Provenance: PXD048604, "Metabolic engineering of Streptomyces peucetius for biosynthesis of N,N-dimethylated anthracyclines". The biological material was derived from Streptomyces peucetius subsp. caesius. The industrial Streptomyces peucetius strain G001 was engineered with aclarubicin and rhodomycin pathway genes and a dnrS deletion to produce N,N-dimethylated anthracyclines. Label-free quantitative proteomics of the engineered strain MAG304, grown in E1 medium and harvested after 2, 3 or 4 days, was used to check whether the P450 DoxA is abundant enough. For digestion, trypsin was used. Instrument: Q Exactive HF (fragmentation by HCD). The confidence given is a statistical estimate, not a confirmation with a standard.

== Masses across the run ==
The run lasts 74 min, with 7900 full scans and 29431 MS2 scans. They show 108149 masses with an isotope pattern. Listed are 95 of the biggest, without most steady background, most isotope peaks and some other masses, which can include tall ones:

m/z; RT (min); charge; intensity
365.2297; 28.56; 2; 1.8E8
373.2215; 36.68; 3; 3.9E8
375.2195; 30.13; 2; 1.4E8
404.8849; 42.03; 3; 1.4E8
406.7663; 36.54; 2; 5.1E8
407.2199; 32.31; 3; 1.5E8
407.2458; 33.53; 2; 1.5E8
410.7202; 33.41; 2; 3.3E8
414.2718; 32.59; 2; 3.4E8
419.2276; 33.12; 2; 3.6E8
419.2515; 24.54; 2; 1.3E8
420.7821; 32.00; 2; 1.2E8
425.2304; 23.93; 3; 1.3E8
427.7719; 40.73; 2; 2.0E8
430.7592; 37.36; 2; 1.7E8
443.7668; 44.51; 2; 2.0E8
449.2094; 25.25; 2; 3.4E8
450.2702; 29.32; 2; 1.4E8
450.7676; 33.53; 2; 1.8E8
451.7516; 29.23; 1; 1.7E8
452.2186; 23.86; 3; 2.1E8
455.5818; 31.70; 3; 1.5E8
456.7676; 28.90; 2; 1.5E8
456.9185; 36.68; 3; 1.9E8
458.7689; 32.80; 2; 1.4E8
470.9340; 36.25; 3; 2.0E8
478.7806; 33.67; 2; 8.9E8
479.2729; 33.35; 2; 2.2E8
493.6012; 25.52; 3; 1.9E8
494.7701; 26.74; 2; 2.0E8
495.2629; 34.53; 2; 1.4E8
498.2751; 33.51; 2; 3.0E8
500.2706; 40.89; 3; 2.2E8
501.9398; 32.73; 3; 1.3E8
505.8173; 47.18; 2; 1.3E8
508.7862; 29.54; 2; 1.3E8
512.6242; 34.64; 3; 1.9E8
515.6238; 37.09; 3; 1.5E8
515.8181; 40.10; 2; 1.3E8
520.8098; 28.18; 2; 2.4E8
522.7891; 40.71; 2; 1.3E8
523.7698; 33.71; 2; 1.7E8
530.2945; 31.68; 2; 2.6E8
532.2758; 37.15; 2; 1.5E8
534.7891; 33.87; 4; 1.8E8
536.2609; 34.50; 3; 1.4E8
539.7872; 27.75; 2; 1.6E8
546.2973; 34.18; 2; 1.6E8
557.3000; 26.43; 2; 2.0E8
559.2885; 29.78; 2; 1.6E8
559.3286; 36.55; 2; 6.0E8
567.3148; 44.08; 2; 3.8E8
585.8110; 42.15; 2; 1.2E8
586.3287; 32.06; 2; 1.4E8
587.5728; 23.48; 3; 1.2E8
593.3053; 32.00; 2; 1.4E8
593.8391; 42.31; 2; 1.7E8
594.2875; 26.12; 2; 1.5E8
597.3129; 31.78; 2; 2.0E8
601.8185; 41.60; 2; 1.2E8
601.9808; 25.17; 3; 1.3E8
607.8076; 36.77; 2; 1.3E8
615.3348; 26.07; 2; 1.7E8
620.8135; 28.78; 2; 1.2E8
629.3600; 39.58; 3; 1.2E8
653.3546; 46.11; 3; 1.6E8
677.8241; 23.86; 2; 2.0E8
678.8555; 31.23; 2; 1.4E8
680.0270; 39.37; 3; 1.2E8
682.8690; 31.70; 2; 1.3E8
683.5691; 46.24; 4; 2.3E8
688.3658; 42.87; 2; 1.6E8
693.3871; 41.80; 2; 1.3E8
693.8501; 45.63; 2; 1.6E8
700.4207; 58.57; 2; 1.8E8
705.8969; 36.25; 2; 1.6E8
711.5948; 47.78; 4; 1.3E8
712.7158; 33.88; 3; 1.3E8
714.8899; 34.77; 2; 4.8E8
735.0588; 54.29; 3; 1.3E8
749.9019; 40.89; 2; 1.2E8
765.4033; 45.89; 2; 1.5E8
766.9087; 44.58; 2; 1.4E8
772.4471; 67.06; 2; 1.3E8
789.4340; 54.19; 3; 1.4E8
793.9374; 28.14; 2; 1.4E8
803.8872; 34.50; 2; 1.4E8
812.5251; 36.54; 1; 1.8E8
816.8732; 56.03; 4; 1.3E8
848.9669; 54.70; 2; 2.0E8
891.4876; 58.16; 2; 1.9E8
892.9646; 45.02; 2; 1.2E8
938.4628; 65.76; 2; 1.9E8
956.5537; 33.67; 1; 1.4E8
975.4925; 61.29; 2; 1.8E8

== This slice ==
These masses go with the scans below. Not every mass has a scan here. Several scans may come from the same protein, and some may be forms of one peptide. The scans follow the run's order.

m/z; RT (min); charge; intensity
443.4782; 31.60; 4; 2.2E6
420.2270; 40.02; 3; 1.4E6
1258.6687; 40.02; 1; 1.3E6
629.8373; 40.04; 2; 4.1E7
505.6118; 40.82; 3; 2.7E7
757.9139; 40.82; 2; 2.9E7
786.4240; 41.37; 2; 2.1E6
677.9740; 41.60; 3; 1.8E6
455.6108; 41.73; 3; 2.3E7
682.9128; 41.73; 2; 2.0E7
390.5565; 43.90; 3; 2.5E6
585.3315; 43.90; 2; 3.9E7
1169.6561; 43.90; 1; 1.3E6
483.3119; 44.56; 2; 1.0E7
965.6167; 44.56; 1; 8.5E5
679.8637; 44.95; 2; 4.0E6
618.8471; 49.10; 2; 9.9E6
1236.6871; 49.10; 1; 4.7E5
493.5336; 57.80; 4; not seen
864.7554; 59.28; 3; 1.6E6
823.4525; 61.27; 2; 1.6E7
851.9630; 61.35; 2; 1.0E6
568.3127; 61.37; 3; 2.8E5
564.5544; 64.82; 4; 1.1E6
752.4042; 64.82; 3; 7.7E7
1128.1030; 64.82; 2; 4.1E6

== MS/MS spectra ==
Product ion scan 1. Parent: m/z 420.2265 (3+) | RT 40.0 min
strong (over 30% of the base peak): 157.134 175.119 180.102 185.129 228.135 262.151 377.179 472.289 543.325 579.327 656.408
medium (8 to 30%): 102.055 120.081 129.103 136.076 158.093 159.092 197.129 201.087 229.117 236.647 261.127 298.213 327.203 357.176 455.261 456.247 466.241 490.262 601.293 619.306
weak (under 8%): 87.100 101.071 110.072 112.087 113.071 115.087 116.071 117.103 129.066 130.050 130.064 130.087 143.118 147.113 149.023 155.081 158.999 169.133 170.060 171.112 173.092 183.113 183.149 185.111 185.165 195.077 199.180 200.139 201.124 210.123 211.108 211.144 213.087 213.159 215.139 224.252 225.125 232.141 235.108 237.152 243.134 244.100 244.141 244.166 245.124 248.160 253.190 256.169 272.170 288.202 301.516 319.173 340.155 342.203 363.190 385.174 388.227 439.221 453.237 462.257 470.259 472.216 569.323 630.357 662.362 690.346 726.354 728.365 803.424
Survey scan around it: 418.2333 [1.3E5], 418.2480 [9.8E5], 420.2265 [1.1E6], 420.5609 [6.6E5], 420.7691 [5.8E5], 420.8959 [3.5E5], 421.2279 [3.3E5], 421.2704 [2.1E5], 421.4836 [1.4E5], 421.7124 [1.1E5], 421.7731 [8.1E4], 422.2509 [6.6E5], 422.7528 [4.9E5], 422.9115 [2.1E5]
Proposed sequence: VQVEIAEIDSR
Assignment confidence: 99%
Lower-ranked matches: none
Protein: Polyribonucleotide nucleotidyltransferase (pnp, A0ABY6IDH1)
What each peak is: 101.071 immonium Q | 102.055 immonium E | 112.087 immonium R-NH3 | 158.093 y1-NH3 | 175.119 y1 | 200.139 a2 | 210.123 b2-H2O | 211.108 b2-NH3 | 228.135 b2 | 244.141 y2-H2O | 245.124 y2-NH3 | 262.151 y2 | 327.203 b3 | 342.203 int VEI | 357.176 int QVE | 377.179 y3 | 439.221 b4-NH3 | 456.247 b4 | 470.259 int QVEI | 490.262 y4 | 601.293 y5-H2O | 619.306 y5 | 690.346 y6 | 803.424 y7

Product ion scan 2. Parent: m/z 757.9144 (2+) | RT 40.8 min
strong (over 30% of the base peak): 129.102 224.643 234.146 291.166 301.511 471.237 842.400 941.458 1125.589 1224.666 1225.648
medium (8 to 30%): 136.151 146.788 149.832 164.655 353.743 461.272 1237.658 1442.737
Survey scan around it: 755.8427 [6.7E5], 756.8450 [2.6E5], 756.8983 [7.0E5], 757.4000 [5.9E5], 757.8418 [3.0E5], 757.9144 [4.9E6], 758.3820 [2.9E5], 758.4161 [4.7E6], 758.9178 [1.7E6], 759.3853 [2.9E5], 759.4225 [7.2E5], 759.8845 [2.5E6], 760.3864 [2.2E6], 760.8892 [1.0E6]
Proposed sequence: RVENVEDVLAVGSK
Assignment confidence: 90%
Lower-ranked matches: none
Protein: Polyribonucleotide nucleotidyltransferase (pnp, A0ABY6IDH1)
What each peak is: 129.102 y1-H2O | 234.146 y2 | 291.166 y3 | 461.272 y5 | 471.237 b8++ | 842.400 b7 | 1125.589 b10 | 1224.666 b11

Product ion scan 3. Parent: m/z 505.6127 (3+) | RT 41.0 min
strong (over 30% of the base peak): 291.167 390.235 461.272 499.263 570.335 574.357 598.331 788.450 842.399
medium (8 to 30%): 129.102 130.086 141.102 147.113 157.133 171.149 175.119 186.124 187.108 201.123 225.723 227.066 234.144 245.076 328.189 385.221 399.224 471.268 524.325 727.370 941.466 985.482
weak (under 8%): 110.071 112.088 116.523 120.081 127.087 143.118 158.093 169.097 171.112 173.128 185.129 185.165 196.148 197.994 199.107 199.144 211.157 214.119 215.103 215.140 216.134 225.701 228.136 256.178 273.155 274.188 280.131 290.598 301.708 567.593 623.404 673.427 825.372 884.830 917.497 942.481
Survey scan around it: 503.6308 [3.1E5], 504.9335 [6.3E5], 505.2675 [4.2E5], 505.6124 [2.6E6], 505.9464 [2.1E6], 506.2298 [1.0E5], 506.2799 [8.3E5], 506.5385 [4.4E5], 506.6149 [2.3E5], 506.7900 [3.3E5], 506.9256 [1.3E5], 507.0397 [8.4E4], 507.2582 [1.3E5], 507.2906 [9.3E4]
Same neutral mass as scan 2, in a different charge state and at about the same time. Shared peaks include scan 2's b7, y2, y3 and y5.
Proposed sequence: RVENVEDVLAVGSK
Assignment confidence: 99%
Lower-ranked matches: none
Protein: Polyribonucleotide nucleotidyltransferase (pnp, A0ABY6IDH1)
What each peak is: 112.088 immonium R-NH3 | 129.102 y1-H2O | 130.086 y1-NH3 | 143.118 int AV-CO | 147.113 y1 | 157.133 int LA-CO | 171.112 int AV | 185.129 int LA | 186.124 int NV-CO | 187.108 y4-NH3++ | 214.119 int NV | 215.103 int DV | 216.134 y2-H2O | 227.066 int ED-H2O | 228.136 int AVG | 234.144 y2 | 245.076 int ED | 256.178 b2 | 273.155 y3-H2O | 291.167 y3 | 328.189 int DVL | 385.221 b3 | 390.235 y4 | 399.224 int DVLA | 461.272 y5 | 471.268 a4 | 499.263 b4 | 570.335 a5 | 574.357 y6 | 598.331 b5 | 673.427 y7 | 727.370 b6 | 788.450 y8 | 825.372 b7-NH3 | 842.399 b7 | 917.497 y9 | 941.466 b8

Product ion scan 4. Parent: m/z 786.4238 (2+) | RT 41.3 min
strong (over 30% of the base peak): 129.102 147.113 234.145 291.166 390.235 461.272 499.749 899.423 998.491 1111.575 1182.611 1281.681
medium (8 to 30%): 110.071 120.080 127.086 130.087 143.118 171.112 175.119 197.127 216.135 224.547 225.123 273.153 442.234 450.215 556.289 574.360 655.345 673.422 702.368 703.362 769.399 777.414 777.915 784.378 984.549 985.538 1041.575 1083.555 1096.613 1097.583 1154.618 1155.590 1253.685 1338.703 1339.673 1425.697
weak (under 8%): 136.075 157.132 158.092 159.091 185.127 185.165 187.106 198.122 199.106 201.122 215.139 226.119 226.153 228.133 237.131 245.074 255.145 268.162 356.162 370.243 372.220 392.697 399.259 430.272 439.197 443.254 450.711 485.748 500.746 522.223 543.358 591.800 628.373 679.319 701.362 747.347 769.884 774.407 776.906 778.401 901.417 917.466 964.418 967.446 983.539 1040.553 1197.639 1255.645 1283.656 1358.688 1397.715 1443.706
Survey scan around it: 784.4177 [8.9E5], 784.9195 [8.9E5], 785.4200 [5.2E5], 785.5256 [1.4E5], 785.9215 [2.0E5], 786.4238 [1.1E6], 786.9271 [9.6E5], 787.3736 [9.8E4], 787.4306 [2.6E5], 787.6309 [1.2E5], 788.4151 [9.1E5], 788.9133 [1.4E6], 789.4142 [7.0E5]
Proposed sequence: (cam)-RVENVEDVLAVGSK
Assignment confidence: 50%
Lower-ranked matches: RVE(cam)NVEDVLAVGSK, probability 15%; anything else, probability 35%
These differ only in where the modification sits.
Protein: Polyribonucleotide nucleotidyltransferase (pnp, A0ABY6IDH1), if the peptide is right
What each peak is (first sequence): 129.102 y1-H2O | 130.087 y1-NH3 | 143.118 int AV-CO | 147.113 y1 | 157.132 int LA-CO | 171.112 int AV | 185.127 int LA | 216.135 y2-H2O | 228.133 int AVG | 234.145 y2 | 273.153 y3-H2O | 291.166 y3 | 372.220 y4-H2O | 390.235 y4 | 442.234 int VENV | 450.215 b7++ | 461.272 y5 | 499.749 b8++ | 556.289 b4 | 574.360 y6 | 673.422 y7 | 777.414 precursor-H2O++ | 777.915 precursor-NH3++ | 899.423 b7 | 998.491 b8 | 1111.575 b9 | 1154.618 a10 | 1182.611 b10 | 1253.685 a11 | 1281.681 b11 | 1338.703 b12

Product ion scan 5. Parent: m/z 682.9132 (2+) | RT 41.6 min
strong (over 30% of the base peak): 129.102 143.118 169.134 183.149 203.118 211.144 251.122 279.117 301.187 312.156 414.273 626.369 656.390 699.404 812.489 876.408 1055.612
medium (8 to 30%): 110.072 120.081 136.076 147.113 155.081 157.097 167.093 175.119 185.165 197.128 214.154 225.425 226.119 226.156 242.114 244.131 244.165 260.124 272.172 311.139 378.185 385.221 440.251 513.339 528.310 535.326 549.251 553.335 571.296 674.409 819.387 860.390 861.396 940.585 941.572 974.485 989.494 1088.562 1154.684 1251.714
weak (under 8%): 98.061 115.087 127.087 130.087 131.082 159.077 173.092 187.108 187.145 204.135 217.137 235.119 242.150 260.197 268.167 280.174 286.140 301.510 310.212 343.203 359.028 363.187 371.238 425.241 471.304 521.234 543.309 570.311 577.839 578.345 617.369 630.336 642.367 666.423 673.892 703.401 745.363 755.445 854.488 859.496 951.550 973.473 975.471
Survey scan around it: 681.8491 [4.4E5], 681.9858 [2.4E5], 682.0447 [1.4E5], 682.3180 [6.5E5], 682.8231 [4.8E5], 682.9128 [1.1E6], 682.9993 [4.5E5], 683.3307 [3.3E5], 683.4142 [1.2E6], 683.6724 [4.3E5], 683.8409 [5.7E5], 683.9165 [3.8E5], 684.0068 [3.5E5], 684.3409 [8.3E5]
Proposed sequence: IPVDKIGEVIGPK
Assignment confidence: 99%
Lower-ranked matches: none
Protein: Polyribonucleotide nucleotidyltransferase (pnp, A0ABY6IDH1)
What each peak is: 129.102 y1-H2O | 130.087 y1-NH3 | 147.113 y1 | 183.149 a2 | 211.144 b2 | 226.156 y2-H2O | 244.165 y2 | 268.167 int IGP | 286.140 int GEV | 301.187 y3 | 310.212 b3 | 312.156 int PVD | 414.273 y4 | 425.241 b4 | 440.251 int PVDK | 513.339 y5 | 528.310 y10++ | 535.326 b5-H2O | 553.335 b5 | 577.839 y11++ | 578.345 y11++ isotope | 617.369 y12-H2O++ | 626.369 y12++ | 666.423 b6 | 699.404 y7 | 812.489 y8 | 940.585 y9 | 951.550 b9 | 1055.612 y10 | 1154.684 y11

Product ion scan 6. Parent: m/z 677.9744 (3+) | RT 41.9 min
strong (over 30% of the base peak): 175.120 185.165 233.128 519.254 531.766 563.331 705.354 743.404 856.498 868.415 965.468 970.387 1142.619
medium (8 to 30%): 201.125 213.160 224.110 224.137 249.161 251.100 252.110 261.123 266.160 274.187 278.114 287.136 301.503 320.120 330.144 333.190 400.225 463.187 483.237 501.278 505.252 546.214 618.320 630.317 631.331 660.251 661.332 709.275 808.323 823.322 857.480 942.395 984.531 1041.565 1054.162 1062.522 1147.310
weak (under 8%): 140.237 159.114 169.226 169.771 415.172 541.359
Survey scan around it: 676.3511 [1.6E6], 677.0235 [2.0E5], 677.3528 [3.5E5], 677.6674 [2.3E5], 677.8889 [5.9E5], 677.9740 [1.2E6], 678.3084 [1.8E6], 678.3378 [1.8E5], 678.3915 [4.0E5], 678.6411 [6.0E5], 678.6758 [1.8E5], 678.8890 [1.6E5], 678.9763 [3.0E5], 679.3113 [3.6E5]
Proposed sequence: YMHNYNFPPYSVGETGR
Assignment confidence: 99%
Lower-ranked matches: none
Protein: Polyribonucleotide nucleotidyltransferase (pnp, A0ABY6IDH1)
What each peak is: 175.120 y1 | 233.128 int PY-CO | 252.110 int HN | 261.123 int PY | 278.114 int NY | 333.190 y3 | 415.172 int HNY | 483.237 y9++ | 519.254 y5 | 531.766 y10++ | 546.214 b4 | 618.320 y6 | 705.354 y7 | 709.275 b5 | 823.322 b6 | 868.415 y8 | 942.395 a7 | 965.468 y9 | 970.387 b7 | 1062.522 y10
Further peaks fit a co-eluting peptide: LVTGQILETAGPR, 2+, precursor 677.89. Ions: 213.160 b2 | 501.278 y5 | 630.317 y6 | 743.404 y7 | 1041.565 y10 | 1142.619 y11

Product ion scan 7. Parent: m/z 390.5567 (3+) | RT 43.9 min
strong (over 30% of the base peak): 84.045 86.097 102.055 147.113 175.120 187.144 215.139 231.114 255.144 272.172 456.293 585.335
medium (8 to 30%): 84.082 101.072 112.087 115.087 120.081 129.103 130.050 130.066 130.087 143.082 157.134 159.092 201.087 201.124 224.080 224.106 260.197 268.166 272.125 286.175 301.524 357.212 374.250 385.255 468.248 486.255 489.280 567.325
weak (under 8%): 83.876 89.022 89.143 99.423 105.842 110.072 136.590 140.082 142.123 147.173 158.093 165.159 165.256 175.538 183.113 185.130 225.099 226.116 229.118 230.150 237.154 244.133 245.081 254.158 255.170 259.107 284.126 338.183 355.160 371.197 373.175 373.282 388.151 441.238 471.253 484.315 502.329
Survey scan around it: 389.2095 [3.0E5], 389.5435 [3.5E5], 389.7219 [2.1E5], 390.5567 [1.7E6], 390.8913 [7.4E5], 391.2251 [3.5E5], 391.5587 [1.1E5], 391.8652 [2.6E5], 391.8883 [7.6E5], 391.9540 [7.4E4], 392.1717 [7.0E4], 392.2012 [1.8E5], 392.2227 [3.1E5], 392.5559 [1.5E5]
Proposed sequence: TLAAEVEAIPR
Assignment confidence: 99%
Lower-ranked matches: none
Protein: Polyribonucleotide nucleotidyltransferase (pnp, A0ABY6IDH1)
What each peak is: 84.045 immonium E-H2O | 86.097 immonium L/I | 102.055 immonium E | 112.087 immonium R-NH3 | 115.087 int AA-CO | 136.590 y2++ | 143.082 int AA | 157.134 int LA-CO | 158.093 y1-NH3 | 175.120 y1 | 185.130 int LA | 187.144 a2 | 201.087 int AE | 201.124 int EV-CO | 215.139 b2 | 229.118 int EV | 255.144 y2-NH3 | 268.166 b3-H2O | 272.125 int AAE | 272.172 y2 | 286.175 b3 | 357.212 b4 | 385.255 y3 | 456.293 y4 | 468.248 b5-H2O | 486.255 b5 | 585.335 b6

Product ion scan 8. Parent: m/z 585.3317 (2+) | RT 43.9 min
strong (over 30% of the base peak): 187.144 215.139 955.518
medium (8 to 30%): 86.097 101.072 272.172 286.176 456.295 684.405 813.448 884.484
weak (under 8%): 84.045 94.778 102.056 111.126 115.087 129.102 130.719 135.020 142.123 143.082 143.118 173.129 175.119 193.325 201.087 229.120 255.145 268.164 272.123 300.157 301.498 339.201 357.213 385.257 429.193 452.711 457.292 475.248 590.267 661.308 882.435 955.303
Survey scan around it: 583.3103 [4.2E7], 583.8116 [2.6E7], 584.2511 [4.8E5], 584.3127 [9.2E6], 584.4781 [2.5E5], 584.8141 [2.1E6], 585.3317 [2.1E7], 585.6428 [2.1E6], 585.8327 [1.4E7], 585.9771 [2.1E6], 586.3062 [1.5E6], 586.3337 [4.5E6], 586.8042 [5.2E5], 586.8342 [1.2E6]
The same neutral mass as scan 7, in a different charge state and at about the same time. The peaks in common include that scan's b2, b3, b4, y1, y2, y3 and y4.
Proposed sequence: TLAAEVEAIPR
Assignment confidence: 99%
Lower-ranked matches: none
Protein: Polyribonucleotide nucleotidyltransferase (pnp, A0ABY6IDH1)
What each peak is: 84.045 immonium E-H2O | 86.097 immonium L/I | 102.056 immonium E | 115.087 int AA-CO | 143.082 int AA | 175.119 y1 | 187.144 a2 | 201.087 int AE | 215.139 b2 | 229.120 int EV | 255.145 y2-NH3 | 268.164 b3-H2O | 272.123 int AAE | 272.172 y2 | 286.176 b3 | 300.157 int AEV | 339.201 b4-H2O | 357.213 b4 | 385.257 y3 | 456.295 y4 | 684.405 y6 | 813.448 y7 | 884.484 y8 | 955.518 y9

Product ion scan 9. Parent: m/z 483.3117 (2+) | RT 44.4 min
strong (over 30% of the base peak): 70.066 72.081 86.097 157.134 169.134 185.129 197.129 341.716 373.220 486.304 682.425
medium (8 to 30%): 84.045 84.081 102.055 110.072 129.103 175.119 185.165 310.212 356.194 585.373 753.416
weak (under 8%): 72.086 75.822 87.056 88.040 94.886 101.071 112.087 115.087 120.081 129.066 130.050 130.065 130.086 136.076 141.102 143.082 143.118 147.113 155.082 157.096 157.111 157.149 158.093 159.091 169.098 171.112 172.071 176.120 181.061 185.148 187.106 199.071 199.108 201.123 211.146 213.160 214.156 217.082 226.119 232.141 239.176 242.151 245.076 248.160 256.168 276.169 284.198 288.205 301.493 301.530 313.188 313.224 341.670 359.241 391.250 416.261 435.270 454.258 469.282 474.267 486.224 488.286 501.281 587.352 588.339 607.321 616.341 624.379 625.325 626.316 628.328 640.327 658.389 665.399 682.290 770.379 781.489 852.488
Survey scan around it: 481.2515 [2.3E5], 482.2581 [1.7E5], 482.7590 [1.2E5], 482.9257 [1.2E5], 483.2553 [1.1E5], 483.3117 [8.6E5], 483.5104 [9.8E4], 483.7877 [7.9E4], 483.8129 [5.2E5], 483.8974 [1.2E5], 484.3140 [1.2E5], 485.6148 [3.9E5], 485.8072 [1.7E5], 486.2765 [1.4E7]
Proposed sequence: AIVPVLPTR
Assignment confidence: 99%
Lower-ranked matches: none
Protein: Polyribonucleotide nucleotidyltransferase (pnp, A0ABY6IDH1)
What each peak is: 70.066 immonium P | 72.081 immonium V | 86.097 immonium L/I | 112.087 immonium R-NH3 | 157.134 a2 | 158.093 y1-NH3 | 169.134 int VP-CO | 171.112 int PT-CO | 175.119 y1 | 176.120 y1 isotope | 185.129 b2 | 185.165 int IV-CO | 197.129 int VP | 199.108 int PT | 211.146 int LP | 213.160 int IV | 276.169 y2 | 284.198 b3 | 310.212 int IVP | 341.716 y6++ | 356.194 y3-NH3 | 373.220 y3 | 391.250 y7++ | 469.282 y4-NH3 | 486.304 y4 | 585.373 y5 | 665.399 y6-NH3 | 682.425 y6 | 781.489 y7
Further peaks fit a co-eluting peptide: KALDEAEGNVDKAVEALR, 4+, precursor 482.76. Ions: 288.205 y2 | 313.224 b3 | 359.241 y3 | 488.286 y4 | 587.352 y5 | 628.328 b6 | 658.389 y6

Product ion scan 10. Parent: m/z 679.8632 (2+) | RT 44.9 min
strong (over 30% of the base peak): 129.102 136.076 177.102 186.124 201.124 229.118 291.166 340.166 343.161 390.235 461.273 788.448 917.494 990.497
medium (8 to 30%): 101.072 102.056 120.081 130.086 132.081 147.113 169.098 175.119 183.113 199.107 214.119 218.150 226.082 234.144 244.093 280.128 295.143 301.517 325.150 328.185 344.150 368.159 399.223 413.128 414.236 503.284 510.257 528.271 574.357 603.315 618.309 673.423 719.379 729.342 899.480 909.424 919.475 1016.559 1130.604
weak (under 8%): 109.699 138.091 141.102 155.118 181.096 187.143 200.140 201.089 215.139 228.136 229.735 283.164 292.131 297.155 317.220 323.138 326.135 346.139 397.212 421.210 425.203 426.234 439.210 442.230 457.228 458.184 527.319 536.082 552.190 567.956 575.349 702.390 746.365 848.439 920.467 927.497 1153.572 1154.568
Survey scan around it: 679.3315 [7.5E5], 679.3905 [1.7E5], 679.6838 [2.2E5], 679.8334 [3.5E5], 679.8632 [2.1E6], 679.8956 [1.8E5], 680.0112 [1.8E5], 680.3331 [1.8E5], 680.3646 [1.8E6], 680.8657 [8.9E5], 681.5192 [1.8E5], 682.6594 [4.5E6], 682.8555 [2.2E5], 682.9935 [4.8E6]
Against scan 2, this peptide measures about 156.10 Da lighter. The peaks in common include that scan's y2, y3 and y5.
Proposed sequence: VENVEDVLAVGSK
Assignment confidence: 99%
Lower-ranked matches: none
Protein: Polyribonucleotide nucleotidyltransferase (pnp, A0ABY6IDH1)
What each peak is: 102.056 immonium E | 129.102 y1-H2O | 130.086 y1-NH3 | 147.113 y1 | 186.124 int NV-CO | 201.124 a2 | 214.119 int NV | 226.082 int EN-H2O | 228.136 int AVG | 229.118 b2 | 234.144 y2 | 244.093 int EN | 291.166 y3 | 325.150 b3-H2O | 326.135 b3-NH3 | 328.185 int DVL | 343.161 b3 | 390.235 y4 | 399.223 int DVLA | 414.236 a4 | 425.203 b4-NH3 | 442.230 b4 | 457.228 int EDVL | 461.273 y5 | 574.357 y6 | 673.423 y7 | 788.448 y8 | 899.480 y9-H2O | 917.494 y9 | 1016.559 y10 | 1130.604 y11

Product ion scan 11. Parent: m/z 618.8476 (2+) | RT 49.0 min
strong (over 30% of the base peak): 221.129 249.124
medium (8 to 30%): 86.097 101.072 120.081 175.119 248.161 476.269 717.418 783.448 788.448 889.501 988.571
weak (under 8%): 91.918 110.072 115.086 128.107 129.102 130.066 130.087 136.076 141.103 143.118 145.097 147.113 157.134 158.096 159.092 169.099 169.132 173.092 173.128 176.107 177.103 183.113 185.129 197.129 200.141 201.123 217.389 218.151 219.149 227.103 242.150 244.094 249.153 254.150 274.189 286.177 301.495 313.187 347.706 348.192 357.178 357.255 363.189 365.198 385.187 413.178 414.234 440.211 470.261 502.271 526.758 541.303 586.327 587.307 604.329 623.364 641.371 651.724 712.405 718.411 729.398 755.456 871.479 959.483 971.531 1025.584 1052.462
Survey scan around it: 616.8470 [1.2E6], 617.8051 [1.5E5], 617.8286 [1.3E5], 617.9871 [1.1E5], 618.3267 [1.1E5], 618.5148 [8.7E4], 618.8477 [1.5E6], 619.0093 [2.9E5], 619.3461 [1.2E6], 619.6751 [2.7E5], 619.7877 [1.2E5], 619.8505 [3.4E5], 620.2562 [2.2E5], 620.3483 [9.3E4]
Proposed sequence: TFVTALQLDTK
Assignment confidence: 99%
Lower-ranked matches: none
Protein: Polyribonucleotide nucleotidyltransferase (pnp, A0ABY6IDH1)
What each peak is: 86.097 immonium L/I | 101.072 immonium Q | 120.081 immonium F | 129.102 y1-H2O | 130.087 y1-NH3 | 145.097 int TA-CO | 147.113 y1 | 157.134 int AL-CO | 173.092 int TA | 173.128 int VT-CO | 183.113 int VT-H2O | 185.129 int AL | 201.123 int VT | 221.129 a2 | 242.150 int LQ | 248.161 y2 | 249.124 b2 | 286.177 int TAL | 313.187 int ALQ | 348.192 b3 | 357.178 int QLD | 363.189 y3 | 414.234 int TALQ | 470.261 int LQLD | 476.269 y4 | 502.271 b5-H2O | 586.327 y5-H2O | 587.307 y5-NH3 | 604.329 y5 | 717.418 y6 | 788.448 y7 | 871.479 y8-H2O | 889.501 y8 | 971.531 b9-H2O | 988.571 y9

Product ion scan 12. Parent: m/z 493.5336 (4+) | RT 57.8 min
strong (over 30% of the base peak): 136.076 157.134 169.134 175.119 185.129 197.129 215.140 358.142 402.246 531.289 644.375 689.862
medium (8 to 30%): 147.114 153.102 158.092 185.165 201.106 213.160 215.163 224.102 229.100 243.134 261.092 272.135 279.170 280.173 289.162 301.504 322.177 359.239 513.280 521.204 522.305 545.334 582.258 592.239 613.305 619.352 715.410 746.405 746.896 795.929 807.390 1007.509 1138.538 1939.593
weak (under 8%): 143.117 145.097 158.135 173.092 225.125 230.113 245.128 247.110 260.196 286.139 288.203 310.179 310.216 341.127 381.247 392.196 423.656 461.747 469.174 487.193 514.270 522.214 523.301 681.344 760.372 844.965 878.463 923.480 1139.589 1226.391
Proposed sequence: AIVPVLPTREEFPYAIR
Assignment confidence: 99%
Lower-ranked matches: none
Protein: Polyribonucleotide nucleotidyltransferase (pnp, A0ABY6IDH1)
What each peak is: 136.076 immonium Y | 157.134 a2 | 158.092 y1-NH3 | 175.119 y1 | 185.129 b2 | 288.203 y2 | 310.179 y5++ | 359.239 y3 | 381.247 b4 | 522.305 y4 | 619.352 y5 | 681.344 y11-NH3++ | 689.862 y11++ | 746.405 y12++ | 795.929 y13++
Further peaks fit a co-eluting peptide: ELPMEYALELNR, 3+, precursor 493.25. Ions: 243.134 b2 | 289.162 y2 | 402.246 y3 | 531.289 y4 | 644.375 y5 | 715.410 y6 | 1007.509 y8

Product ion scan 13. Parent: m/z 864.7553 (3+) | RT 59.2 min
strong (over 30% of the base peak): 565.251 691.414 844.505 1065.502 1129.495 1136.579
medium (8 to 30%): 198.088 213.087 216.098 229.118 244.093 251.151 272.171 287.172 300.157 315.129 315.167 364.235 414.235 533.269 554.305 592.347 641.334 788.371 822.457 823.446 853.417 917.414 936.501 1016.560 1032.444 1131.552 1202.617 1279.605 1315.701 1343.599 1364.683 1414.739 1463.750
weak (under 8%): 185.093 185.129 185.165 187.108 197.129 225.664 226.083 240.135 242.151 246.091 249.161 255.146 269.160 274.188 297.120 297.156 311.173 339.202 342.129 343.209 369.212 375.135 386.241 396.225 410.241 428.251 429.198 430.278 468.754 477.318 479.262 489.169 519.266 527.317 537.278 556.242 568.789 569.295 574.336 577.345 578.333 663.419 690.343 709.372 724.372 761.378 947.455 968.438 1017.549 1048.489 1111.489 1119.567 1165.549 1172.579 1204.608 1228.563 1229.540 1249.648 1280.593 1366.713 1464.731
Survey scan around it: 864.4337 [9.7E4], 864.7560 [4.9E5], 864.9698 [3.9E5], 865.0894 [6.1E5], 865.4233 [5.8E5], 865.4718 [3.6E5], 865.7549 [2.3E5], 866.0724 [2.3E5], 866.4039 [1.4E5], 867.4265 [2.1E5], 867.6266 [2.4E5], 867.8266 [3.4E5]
Proposed sequence: LHILDVMNEAIDVPDEM(ox)SPNAPR
Assignment confidence: 99%
Lower-ranked matches: none
Protein: Polyribonucleotide nucleotidyltransferase (pnp, A0ABY6IDH1)
What each peak is: 185.093 int SP | 185.129 int AI | 197.129 int VP | 213.087 int PD | 216.098 int NE-CO | 226.083 int NE-H2O | 229.118 int LD | 244.093 int NE | 246.091 int MN | 251.151 b2 | 255.146 y2-NH3 | 272.171 y2 | 297.120 int NEA-H2O | 300.157 int AID | 315.129 int NEA | 342.129 int PDE | 343.209 y3 | 364.235 b3 | 375.135 int MNE | 429.198 int EAID | 468.754 b8++ | 477.318 b4 | 479.262 int HILD | 489.169 int PDEM(ox) | 533.269 b9++ | 537.278 y5-NH3 | 554.305 y5 | 556.242 y10-H2O++ | 565.251 y10++ | 568.789 b10++ | 569.295 b10++ isotope | 574.336 b5-H2O | 592.347 b5 | 641.334 y6 | 663.419 a6 | 691.414 b6 | 724.372 y7-CH4SO | 788.371 y7 | 822.457 b7 | 853.417 y8-CH4SO | 917.414 y8 | 936.501 b8 | 968.438 y9-CH4SO | 1032.444 y9 | 1065.502 y10-CH4SO | 1111.489 y10-H2O | 1129.495 y10 | 1136.579 b10 | 1228.563 y11 | 1249.648 b11 | 1343.599 y12 | 1364.683 b12 | 1463.750 b13

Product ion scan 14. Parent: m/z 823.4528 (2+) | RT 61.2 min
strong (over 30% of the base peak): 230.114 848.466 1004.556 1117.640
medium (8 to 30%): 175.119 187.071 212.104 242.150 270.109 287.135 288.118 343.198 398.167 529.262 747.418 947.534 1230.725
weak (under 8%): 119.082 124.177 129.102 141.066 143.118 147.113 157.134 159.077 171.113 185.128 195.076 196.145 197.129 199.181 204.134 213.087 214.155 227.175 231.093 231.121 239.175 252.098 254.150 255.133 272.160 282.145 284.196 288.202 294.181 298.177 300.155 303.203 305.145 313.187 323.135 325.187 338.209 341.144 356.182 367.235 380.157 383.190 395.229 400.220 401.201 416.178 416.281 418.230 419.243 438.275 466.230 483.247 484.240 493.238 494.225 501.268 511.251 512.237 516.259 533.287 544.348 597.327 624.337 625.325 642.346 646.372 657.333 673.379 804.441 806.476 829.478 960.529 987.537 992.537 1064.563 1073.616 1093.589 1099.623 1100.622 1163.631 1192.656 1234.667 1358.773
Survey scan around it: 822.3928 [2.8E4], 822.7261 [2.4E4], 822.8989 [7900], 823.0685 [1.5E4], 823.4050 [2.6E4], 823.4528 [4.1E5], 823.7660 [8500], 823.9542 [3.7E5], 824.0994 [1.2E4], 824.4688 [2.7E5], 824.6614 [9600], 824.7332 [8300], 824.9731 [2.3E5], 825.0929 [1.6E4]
Proposed sequence: GETQILGVTTLNMLR
Assignment confidence: 99%
Lower-ranked matches: none
Protein: Polyribonucleotide nucleotidyltransferase (pnp, A0ABY6IDH1)
What each peak is: 143.118 int LG-CO | 159.077 a2 | 171.113 int LG | 175.119 y1 | 187.071 b2 | 199.181 int IL-CO | 212.104 int TQ-H2O | 214.155 int QI-CO | 227.175 int IL | 230.114 int TQ | 242.150 int QI | 270.109 b3-H2O | 284.196 int ILG | 288.118 b3 | 288.202 y2 | 325.187 int TQI-H2O | 343.198 int TQI | 398.167 b4-H2O | 416.178 b4 | 419.243 y3 | 501.268 a5 | 511.251 b5-H2O | 512.237 b5-NH3 | 516.259 y4-NH3 | 529.262 b5 | 533.287 y4 | 624.337 b6-H2O | 625.325 b6-NH3 | 642.346 b6 | 646.372 y5 | 747.418 y6 | 848.466 y7 | 947.534 y8 | 987.537 y9-NH3 | 1004.556 y9 | 1099.623 y10-H2O | 1100.622 y10-NH3 | 1117.640 y10 | 1230.725 y11 | 1358.773 y12

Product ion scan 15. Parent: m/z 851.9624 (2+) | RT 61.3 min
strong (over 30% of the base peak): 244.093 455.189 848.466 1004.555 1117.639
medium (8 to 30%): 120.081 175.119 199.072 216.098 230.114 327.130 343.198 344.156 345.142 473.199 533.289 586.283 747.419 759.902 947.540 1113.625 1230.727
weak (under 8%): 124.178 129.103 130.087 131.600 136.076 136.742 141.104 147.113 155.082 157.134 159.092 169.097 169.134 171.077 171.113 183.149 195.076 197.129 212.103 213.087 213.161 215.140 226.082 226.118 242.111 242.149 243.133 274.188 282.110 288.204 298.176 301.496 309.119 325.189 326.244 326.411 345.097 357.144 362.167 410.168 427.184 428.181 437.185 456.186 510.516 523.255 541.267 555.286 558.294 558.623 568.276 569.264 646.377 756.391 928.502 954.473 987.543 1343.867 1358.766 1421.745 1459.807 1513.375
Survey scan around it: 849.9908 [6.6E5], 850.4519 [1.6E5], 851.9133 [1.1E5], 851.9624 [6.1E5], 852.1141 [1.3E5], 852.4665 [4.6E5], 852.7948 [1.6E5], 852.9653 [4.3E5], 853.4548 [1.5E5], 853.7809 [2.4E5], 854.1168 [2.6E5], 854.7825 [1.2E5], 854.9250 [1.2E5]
Against scan 14, this peptide measures about 57.02 Da heavier. The peaks in common include scan 14's y4, y5, y6, y7, y8, y9, y10 and y11. Shifted by that mass: scan 14's b2 to 244.093, b3 to 345.142, b4 to 473.199, b5 to 586.283.
Proposed sequence: (cam)-GETQILGVTTLNMLR
Assignment confidence: 55%
Lower-ranked matches: GE(cam)TQILGVTTLNMLR, probability 15%; anything else, probability 30%
These differ only in where the modification sits.
Protein: Polyribonucleotide nucleotidyltransferase (pnp, A0ABY6IDH1), if the peptide is right
What each peak is (first sequence): 171.113 int LG | 175.119 y1 | 197.129 int TL-H2O | 212.103 int TQ-H2O | 215.140 int TL | 216.098 a2 | 226.082 b2-H2O | 230.114 int TQ | 242.149 int QI | 244.093 b2 | 288.204 y2 | 325.189 int TQI-H2O | 327.130 b3-H2O | 343.198 int TQI | 345.142 b3 | 455.189 b4-H2O | 473.199 b4 | 533.289 y4 | 568.276 b5-H2O | 586.283 b5 | 646.377 y5 | 747.419 y6 | 756.391 b7 | 848.466 y7 | 947.540 y8 | 1004.555 y9 | 1117.639 y10 | 1230.727 y11

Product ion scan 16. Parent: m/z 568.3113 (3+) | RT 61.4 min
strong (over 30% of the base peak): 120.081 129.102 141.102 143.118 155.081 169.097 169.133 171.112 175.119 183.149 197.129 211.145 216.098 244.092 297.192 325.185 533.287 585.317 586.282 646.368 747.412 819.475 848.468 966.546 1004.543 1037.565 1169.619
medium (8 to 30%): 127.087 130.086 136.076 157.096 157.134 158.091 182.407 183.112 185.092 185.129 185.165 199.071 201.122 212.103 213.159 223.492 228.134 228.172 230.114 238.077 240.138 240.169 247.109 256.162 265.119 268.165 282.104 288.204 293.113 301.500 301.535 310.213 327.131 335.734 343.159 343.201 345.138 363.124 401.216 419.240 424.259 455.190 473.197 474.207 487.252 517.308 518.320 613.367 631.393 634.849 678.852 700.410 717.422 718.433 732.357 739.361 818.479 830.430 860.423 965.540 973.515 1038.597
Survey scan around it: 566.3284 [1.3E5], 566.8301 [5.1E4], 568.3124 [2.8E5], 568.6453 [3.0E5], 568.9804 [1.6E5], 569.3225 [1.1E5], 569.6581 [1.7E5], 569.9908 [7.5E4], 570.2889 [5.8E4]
Relative to scan 14, the neutral mass is about 57.02 Da heavier. Shared peaks include scan 14's y1, y2, y3, y4, y5, y6, y7 and y9. Shifted by that mass: that scan's b2 to 244.092, b3 to 345.138, b4 to 473.197, b5 to 586.282.
Proposed sequence: (cam)-GETQILGVTTLNMLR
Assignment confidence: 65%
Lower-ranked matches: GE(cam)TQILGVTTLNMLR, probability 5%; anything else, probability 30%
These differ only in where the modification sits.
Protein: Polyribonucleotide nucleotidyltransferase (pnp, A0ABY6IDH1), if the peptide is right
What each peak is (first sequence): 158.091 y1-NH3 | 175.119 y1 | 216.098 a2 | 244.092 b2 | 288.204 y2 | 327.131 b3-H2O | 345.138 b3 | 419.240 y3 | 455.190 b4-H2O | 473.197 b4 | 533.287 y4 | 586.282 b5 | 646.368 y5 | 739.361 b7-NH3 | 747.412 y6 | 848.468 y7 | 1004.543 y9

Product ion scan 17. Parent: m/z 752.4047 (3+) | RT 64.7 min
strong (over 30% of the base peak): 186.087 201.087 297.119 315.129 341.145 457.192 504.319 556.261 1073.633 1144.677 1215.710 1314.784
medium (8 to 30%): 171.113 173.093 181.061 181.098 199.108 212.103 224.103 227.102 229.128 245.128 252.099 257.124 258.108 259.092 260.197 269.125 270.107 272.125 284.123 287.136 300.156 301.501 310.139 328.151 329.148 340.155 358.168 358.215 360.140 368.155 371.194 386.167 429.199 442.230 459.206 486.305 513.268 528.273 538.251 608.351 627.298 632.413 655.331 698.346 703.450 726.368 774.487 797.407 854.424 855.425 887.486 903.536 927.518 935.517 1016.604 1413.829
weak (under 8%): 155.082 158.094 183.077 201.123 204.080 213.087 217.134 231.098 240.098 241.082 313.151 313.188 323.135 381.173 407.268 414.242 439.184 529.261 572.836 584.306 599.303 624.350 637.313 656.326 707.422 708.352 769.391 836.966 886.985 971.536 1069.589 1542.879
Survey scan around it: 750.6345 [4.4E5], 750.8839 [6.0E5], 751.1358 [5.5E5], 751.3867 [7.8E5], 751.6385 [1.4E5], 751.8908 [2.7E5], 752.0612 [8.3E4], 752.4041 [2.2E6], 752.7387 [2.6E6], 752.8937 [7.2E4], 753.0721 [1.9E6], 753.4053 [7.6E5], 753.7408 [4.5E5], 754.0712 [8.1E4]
Proposed sequence: GGAEAPTEEVVAAGLEAAKPFIK
Assignment confidence: 99%
Lower-ranked matches: none
Protein: Polyribonucleotide nucleotidyltransferase (pnp, A0ABY6IDH1)
What each peak is: 158.094 a3 | 186.087 b3 | 240.098 int GAE-H2O | 258.108 int GAE | 260.197 y2 | 272.125 int AEA | 287.136 a4 | 297.119 b4-H2O | 300.156 int GLE | 310.139 int PTE-H2O | 313.188 int AAGL | 315.129 b4 | 328.151 int PTE | 329.148 int GAEA | 358.215 int PFI | 360.140 int TEE | 368.155 b5-H2O | 371.194 int AGLE | 386.167 b5 | 407.268 y3 | 457.192 int PTEE | 459.206 int TEEV | 486.305 y4-H2O | 504.319 y4 | 556.261 int PTEEV | 572.836 y11++ | 608.351 y12++ | 632.413 y5 | 655.331 int PTEEVV | 703.450 y6 | 707.422 y14++ | 774.487 y7 | 886.985 y17++ | 887.486 y17++ isotope | 903.536 y8 | 935.517 y18++ | 1016.604 y9 | 1073.633 y10 | 1144.677 y11 | 1215.710 y12 | 1314.784 y13 | 1413.829 y14 | 1542.879 y15

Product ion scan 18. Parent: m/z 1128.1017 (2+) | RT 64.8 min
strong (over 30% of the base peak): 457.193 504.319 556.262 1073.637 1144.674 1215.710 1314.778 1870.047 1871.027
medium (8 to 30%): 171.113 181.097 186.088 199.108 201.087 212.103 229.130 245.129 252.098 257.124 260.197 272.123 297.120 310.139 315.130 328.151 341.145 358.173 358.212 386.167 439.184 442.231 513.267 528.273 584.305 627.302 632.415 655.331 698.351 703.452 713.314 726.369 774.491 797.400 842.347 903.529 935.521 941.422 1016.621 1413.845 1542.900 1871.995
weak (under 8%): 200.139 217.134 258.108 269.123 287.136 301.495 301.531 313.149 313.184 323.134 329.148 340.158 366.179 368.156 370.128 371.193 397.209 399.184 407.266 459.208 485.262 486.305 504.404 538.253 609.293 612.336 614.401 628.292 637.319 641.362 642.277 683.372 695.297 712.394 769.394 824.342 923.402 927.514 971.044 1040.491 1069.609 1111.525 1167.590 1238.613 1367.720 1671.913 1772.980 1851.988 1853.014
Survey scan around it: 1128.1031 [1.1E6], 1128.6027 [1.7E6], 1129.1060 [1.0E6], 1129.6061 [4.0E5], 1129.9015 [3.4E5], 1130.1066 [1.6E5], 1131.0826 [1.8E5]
The same neutral mass as scan 17, in a different charge state and at about the same time. Recurring here: scan 17's y9, y10, y11, y12, y13, y14, y15 and y18++.
Proposed sequence: GGAEAPTEEVVAAGLEAAKPFIK
Assignment confidence: 99%
Lower-ranked matches: none
Protein: Polyribonucleotide nucleotidyltransferase (pnp, A0ABY6IDH1)
What each peak is: 171.113 int VA | 181.097 int PT-H2O | 186.088 b3 | 199.108 int PT | 200.139 int AK | 201.087 int AE | 217.134 int PF-CO | 245.129 int PF | 258.108 int GAE | 260.197 y2 | 272.123 int AEA | 287.136 a4 | 297.120 b4-H2O | 310.139 int PTE-H2O | 315.130 b4 | 328.151 int PTE | 329.148 int GAEA | 358.173 a5 | 358.212 int PFI | 368.156 b5-H2O | 371.193 int AGLE | 386.167 b5 | 407.266 y3 | 457.193 int PTEE | 459.208 int TEEV | 486.305 y4-H2O | 504.319 y4 | 556.262 int PTEEV | 632.415 y5 | 655.331 int PTEEVV | 695.297 b8-H2O | 703.452 y6 | 713.314 b8 | 774.491 y7 | 824.342 b9-H2O | 842.347 b9 | 903.529 y8 | 923.402 b10-H2O | 935.521 y18++ | 941.422 b10 | 971.044 y19++ | 1016.621 y9 | 1040.491 b11 | 1073.637 y10 | 1111.525 b12 | 1144.674 y11 | 1215.710 y12 | 1314.778 y13 | 1413.845 y14 | 1542.900 y15 | 1772.980 y17 | 1853.014 y18-NH3 | 1870.047 y18

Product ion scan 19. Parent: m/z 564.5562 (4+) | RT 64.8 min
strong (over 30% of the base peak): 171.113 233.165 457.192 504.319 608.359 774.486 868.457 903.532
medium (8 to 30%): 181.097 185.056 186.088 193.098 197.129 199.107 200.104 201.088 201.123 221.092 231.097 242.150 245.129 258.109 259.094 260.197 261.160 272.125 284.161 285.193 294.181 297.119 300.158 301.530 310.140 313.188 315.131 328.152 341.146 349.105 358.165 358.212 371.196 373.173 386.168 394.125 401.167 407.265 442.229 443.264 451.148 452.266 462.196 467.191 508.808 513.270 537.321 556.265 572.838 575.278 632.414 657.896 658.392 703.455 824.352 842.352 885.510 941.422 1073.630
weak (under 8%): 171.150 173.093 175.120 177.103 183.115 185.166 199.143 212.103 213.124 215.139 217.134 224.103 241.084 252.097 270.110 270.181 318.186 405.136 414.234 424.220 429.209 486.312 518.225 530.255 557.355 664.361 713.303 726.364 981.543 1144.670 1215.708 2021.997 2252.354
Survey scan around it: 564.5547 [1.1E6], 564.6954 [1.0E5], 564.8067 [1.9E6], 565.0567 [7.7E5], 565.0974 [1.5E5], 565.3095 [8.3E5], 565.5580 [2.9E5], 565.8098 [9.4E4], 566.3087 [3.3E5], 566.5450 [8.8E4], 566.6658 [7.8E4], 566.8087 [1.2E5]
Same neutral mass as scan 17, at another charge and at about the same time. The peaks in common include scan 17's y6, y7, y8, y10, y11, y11++, y12 and y12++.
Proposed sequence: GGAEAPTEEVVAAGLEAAKPFIK
Assignment confidence: 99%
Lower-ranked matches: none
Protein: Polyribonucleotide nucleotidyltransferase (pnp, A0ABY6IDH1)
What each peak is: 186.088 b3 | 200.104 int AAG | 242.150 int VAA | 258.109 int GAE | 260.197 y2 | 270.181 int VVA | 272.125 int AEA | 297.119 b4-H2O | 300.158 int GLE | 310.140 int PTE-H2O | 313.188 int AAGL | 315.131 b4 | 328.152 int PTE | 358.212 int PFI | 371.196 int AGLE | 386.168 b5 | 407.265 y3 | 443.264 y8-H2O++ | 452.266 y8++ | 457.192 int PTEE | 504.319 y4 | 508.808 y9++ | 537.321 y10++ | 556.265 int PTEEV | 572.838 y11++ | 608.359 y12++ | 632.414 y5 | 657.896 y13++ | 658.392 y13++ isotope | 703.455 y6 | 713.303 b8 | 774.486 y7 | 824.352 b9-H2O | 842.352 b9 | 885.510 y8-H2O | 903.532 y8 | 941.422 b10 | 1073.630 y10 | 1144.670 y11 | 1215.708 y12

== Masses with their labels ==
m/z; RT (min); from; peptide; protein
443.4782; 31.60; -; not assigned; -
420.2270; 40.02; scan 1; VQVEIAEIDSR; pnp
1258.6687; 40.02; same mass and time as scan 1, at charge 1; VQVEIAEIDSR; pnp
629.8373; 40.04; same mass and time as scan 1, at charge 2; VQVEIAEIDSR; pnp
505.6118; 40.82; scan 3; RVENVEDVLAVGSK; pnp
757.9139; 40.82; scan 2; RVENVEDVLAVGSK; pnp
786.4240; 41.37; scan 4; (cam)-RVENVEDVLAVGSK (only a guess); pnp, if the peptide is right
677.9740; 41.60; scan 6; YMHNYNFPPYSVGETGR; pnp
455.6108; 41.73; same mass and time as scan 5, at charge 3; IPVDKIGEVIGPK; pnp
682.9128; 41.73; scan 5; IPVDKIGEVIGPK; pnp
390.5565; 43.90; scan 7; TLAAEVEAIPR; pnp
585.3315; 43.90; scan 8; TLAAEVEAIPR; pnp
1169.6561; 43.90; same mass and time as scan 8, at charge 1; TLAAEVEAIPR; pnp
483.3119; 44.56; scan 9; AIVPVLPTR; pnp
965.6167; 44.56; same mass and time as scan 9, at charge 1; AIVPVLPTR; pnp
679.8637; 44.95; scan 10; VENVEDVLAVGSK; pnp
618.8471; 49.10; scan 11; TFVTALQLDTK; pnp
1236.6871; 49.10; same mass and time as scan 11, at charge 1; TFVTALQLDTK; pnp
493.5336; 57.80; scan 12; AIVPVLPTREEFPYAIR; pnp
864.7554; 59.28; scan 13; LHILDVMNEAIDVPDEM(ox)SPNAPR; pnp
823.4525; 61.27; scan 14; GETQILGVTTLNMLR; pnp
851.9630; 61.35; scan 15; (cam)-GETQILGVTTLNMLR (uncertain); pnp, if the peptide is right
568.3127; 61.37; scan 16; (cam)-GETQILGVTTLNMLR (uncertain); pnp, if the peptide is right
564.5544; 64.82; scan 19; GGAEAPTEEVVAAGLEAAKPFIK; pnp
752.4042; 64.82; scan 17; GGAEAPTEEVVAAGLEAAKPFIK; pnp
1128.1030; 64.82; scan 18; GGAEAPTEEVVAAGLEAAKPFIK; pnp

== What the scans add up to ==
- Scans 1, 2, 3, 5, 6, 7, 8, 9, 10, 11, 12, 13, 14, 17, 18 and 19: 12 peptides of Polyribonucleotide nucleotidyltransferase (pnp, A0ABY6IDH1). These scans cover residues 215-237, 350-360, 370-384, 400-416, 434-450, 528-538, 559-581, 587-599 and 691-715 of its 738 residues. Scans 4, 15 and 16 may belong here too.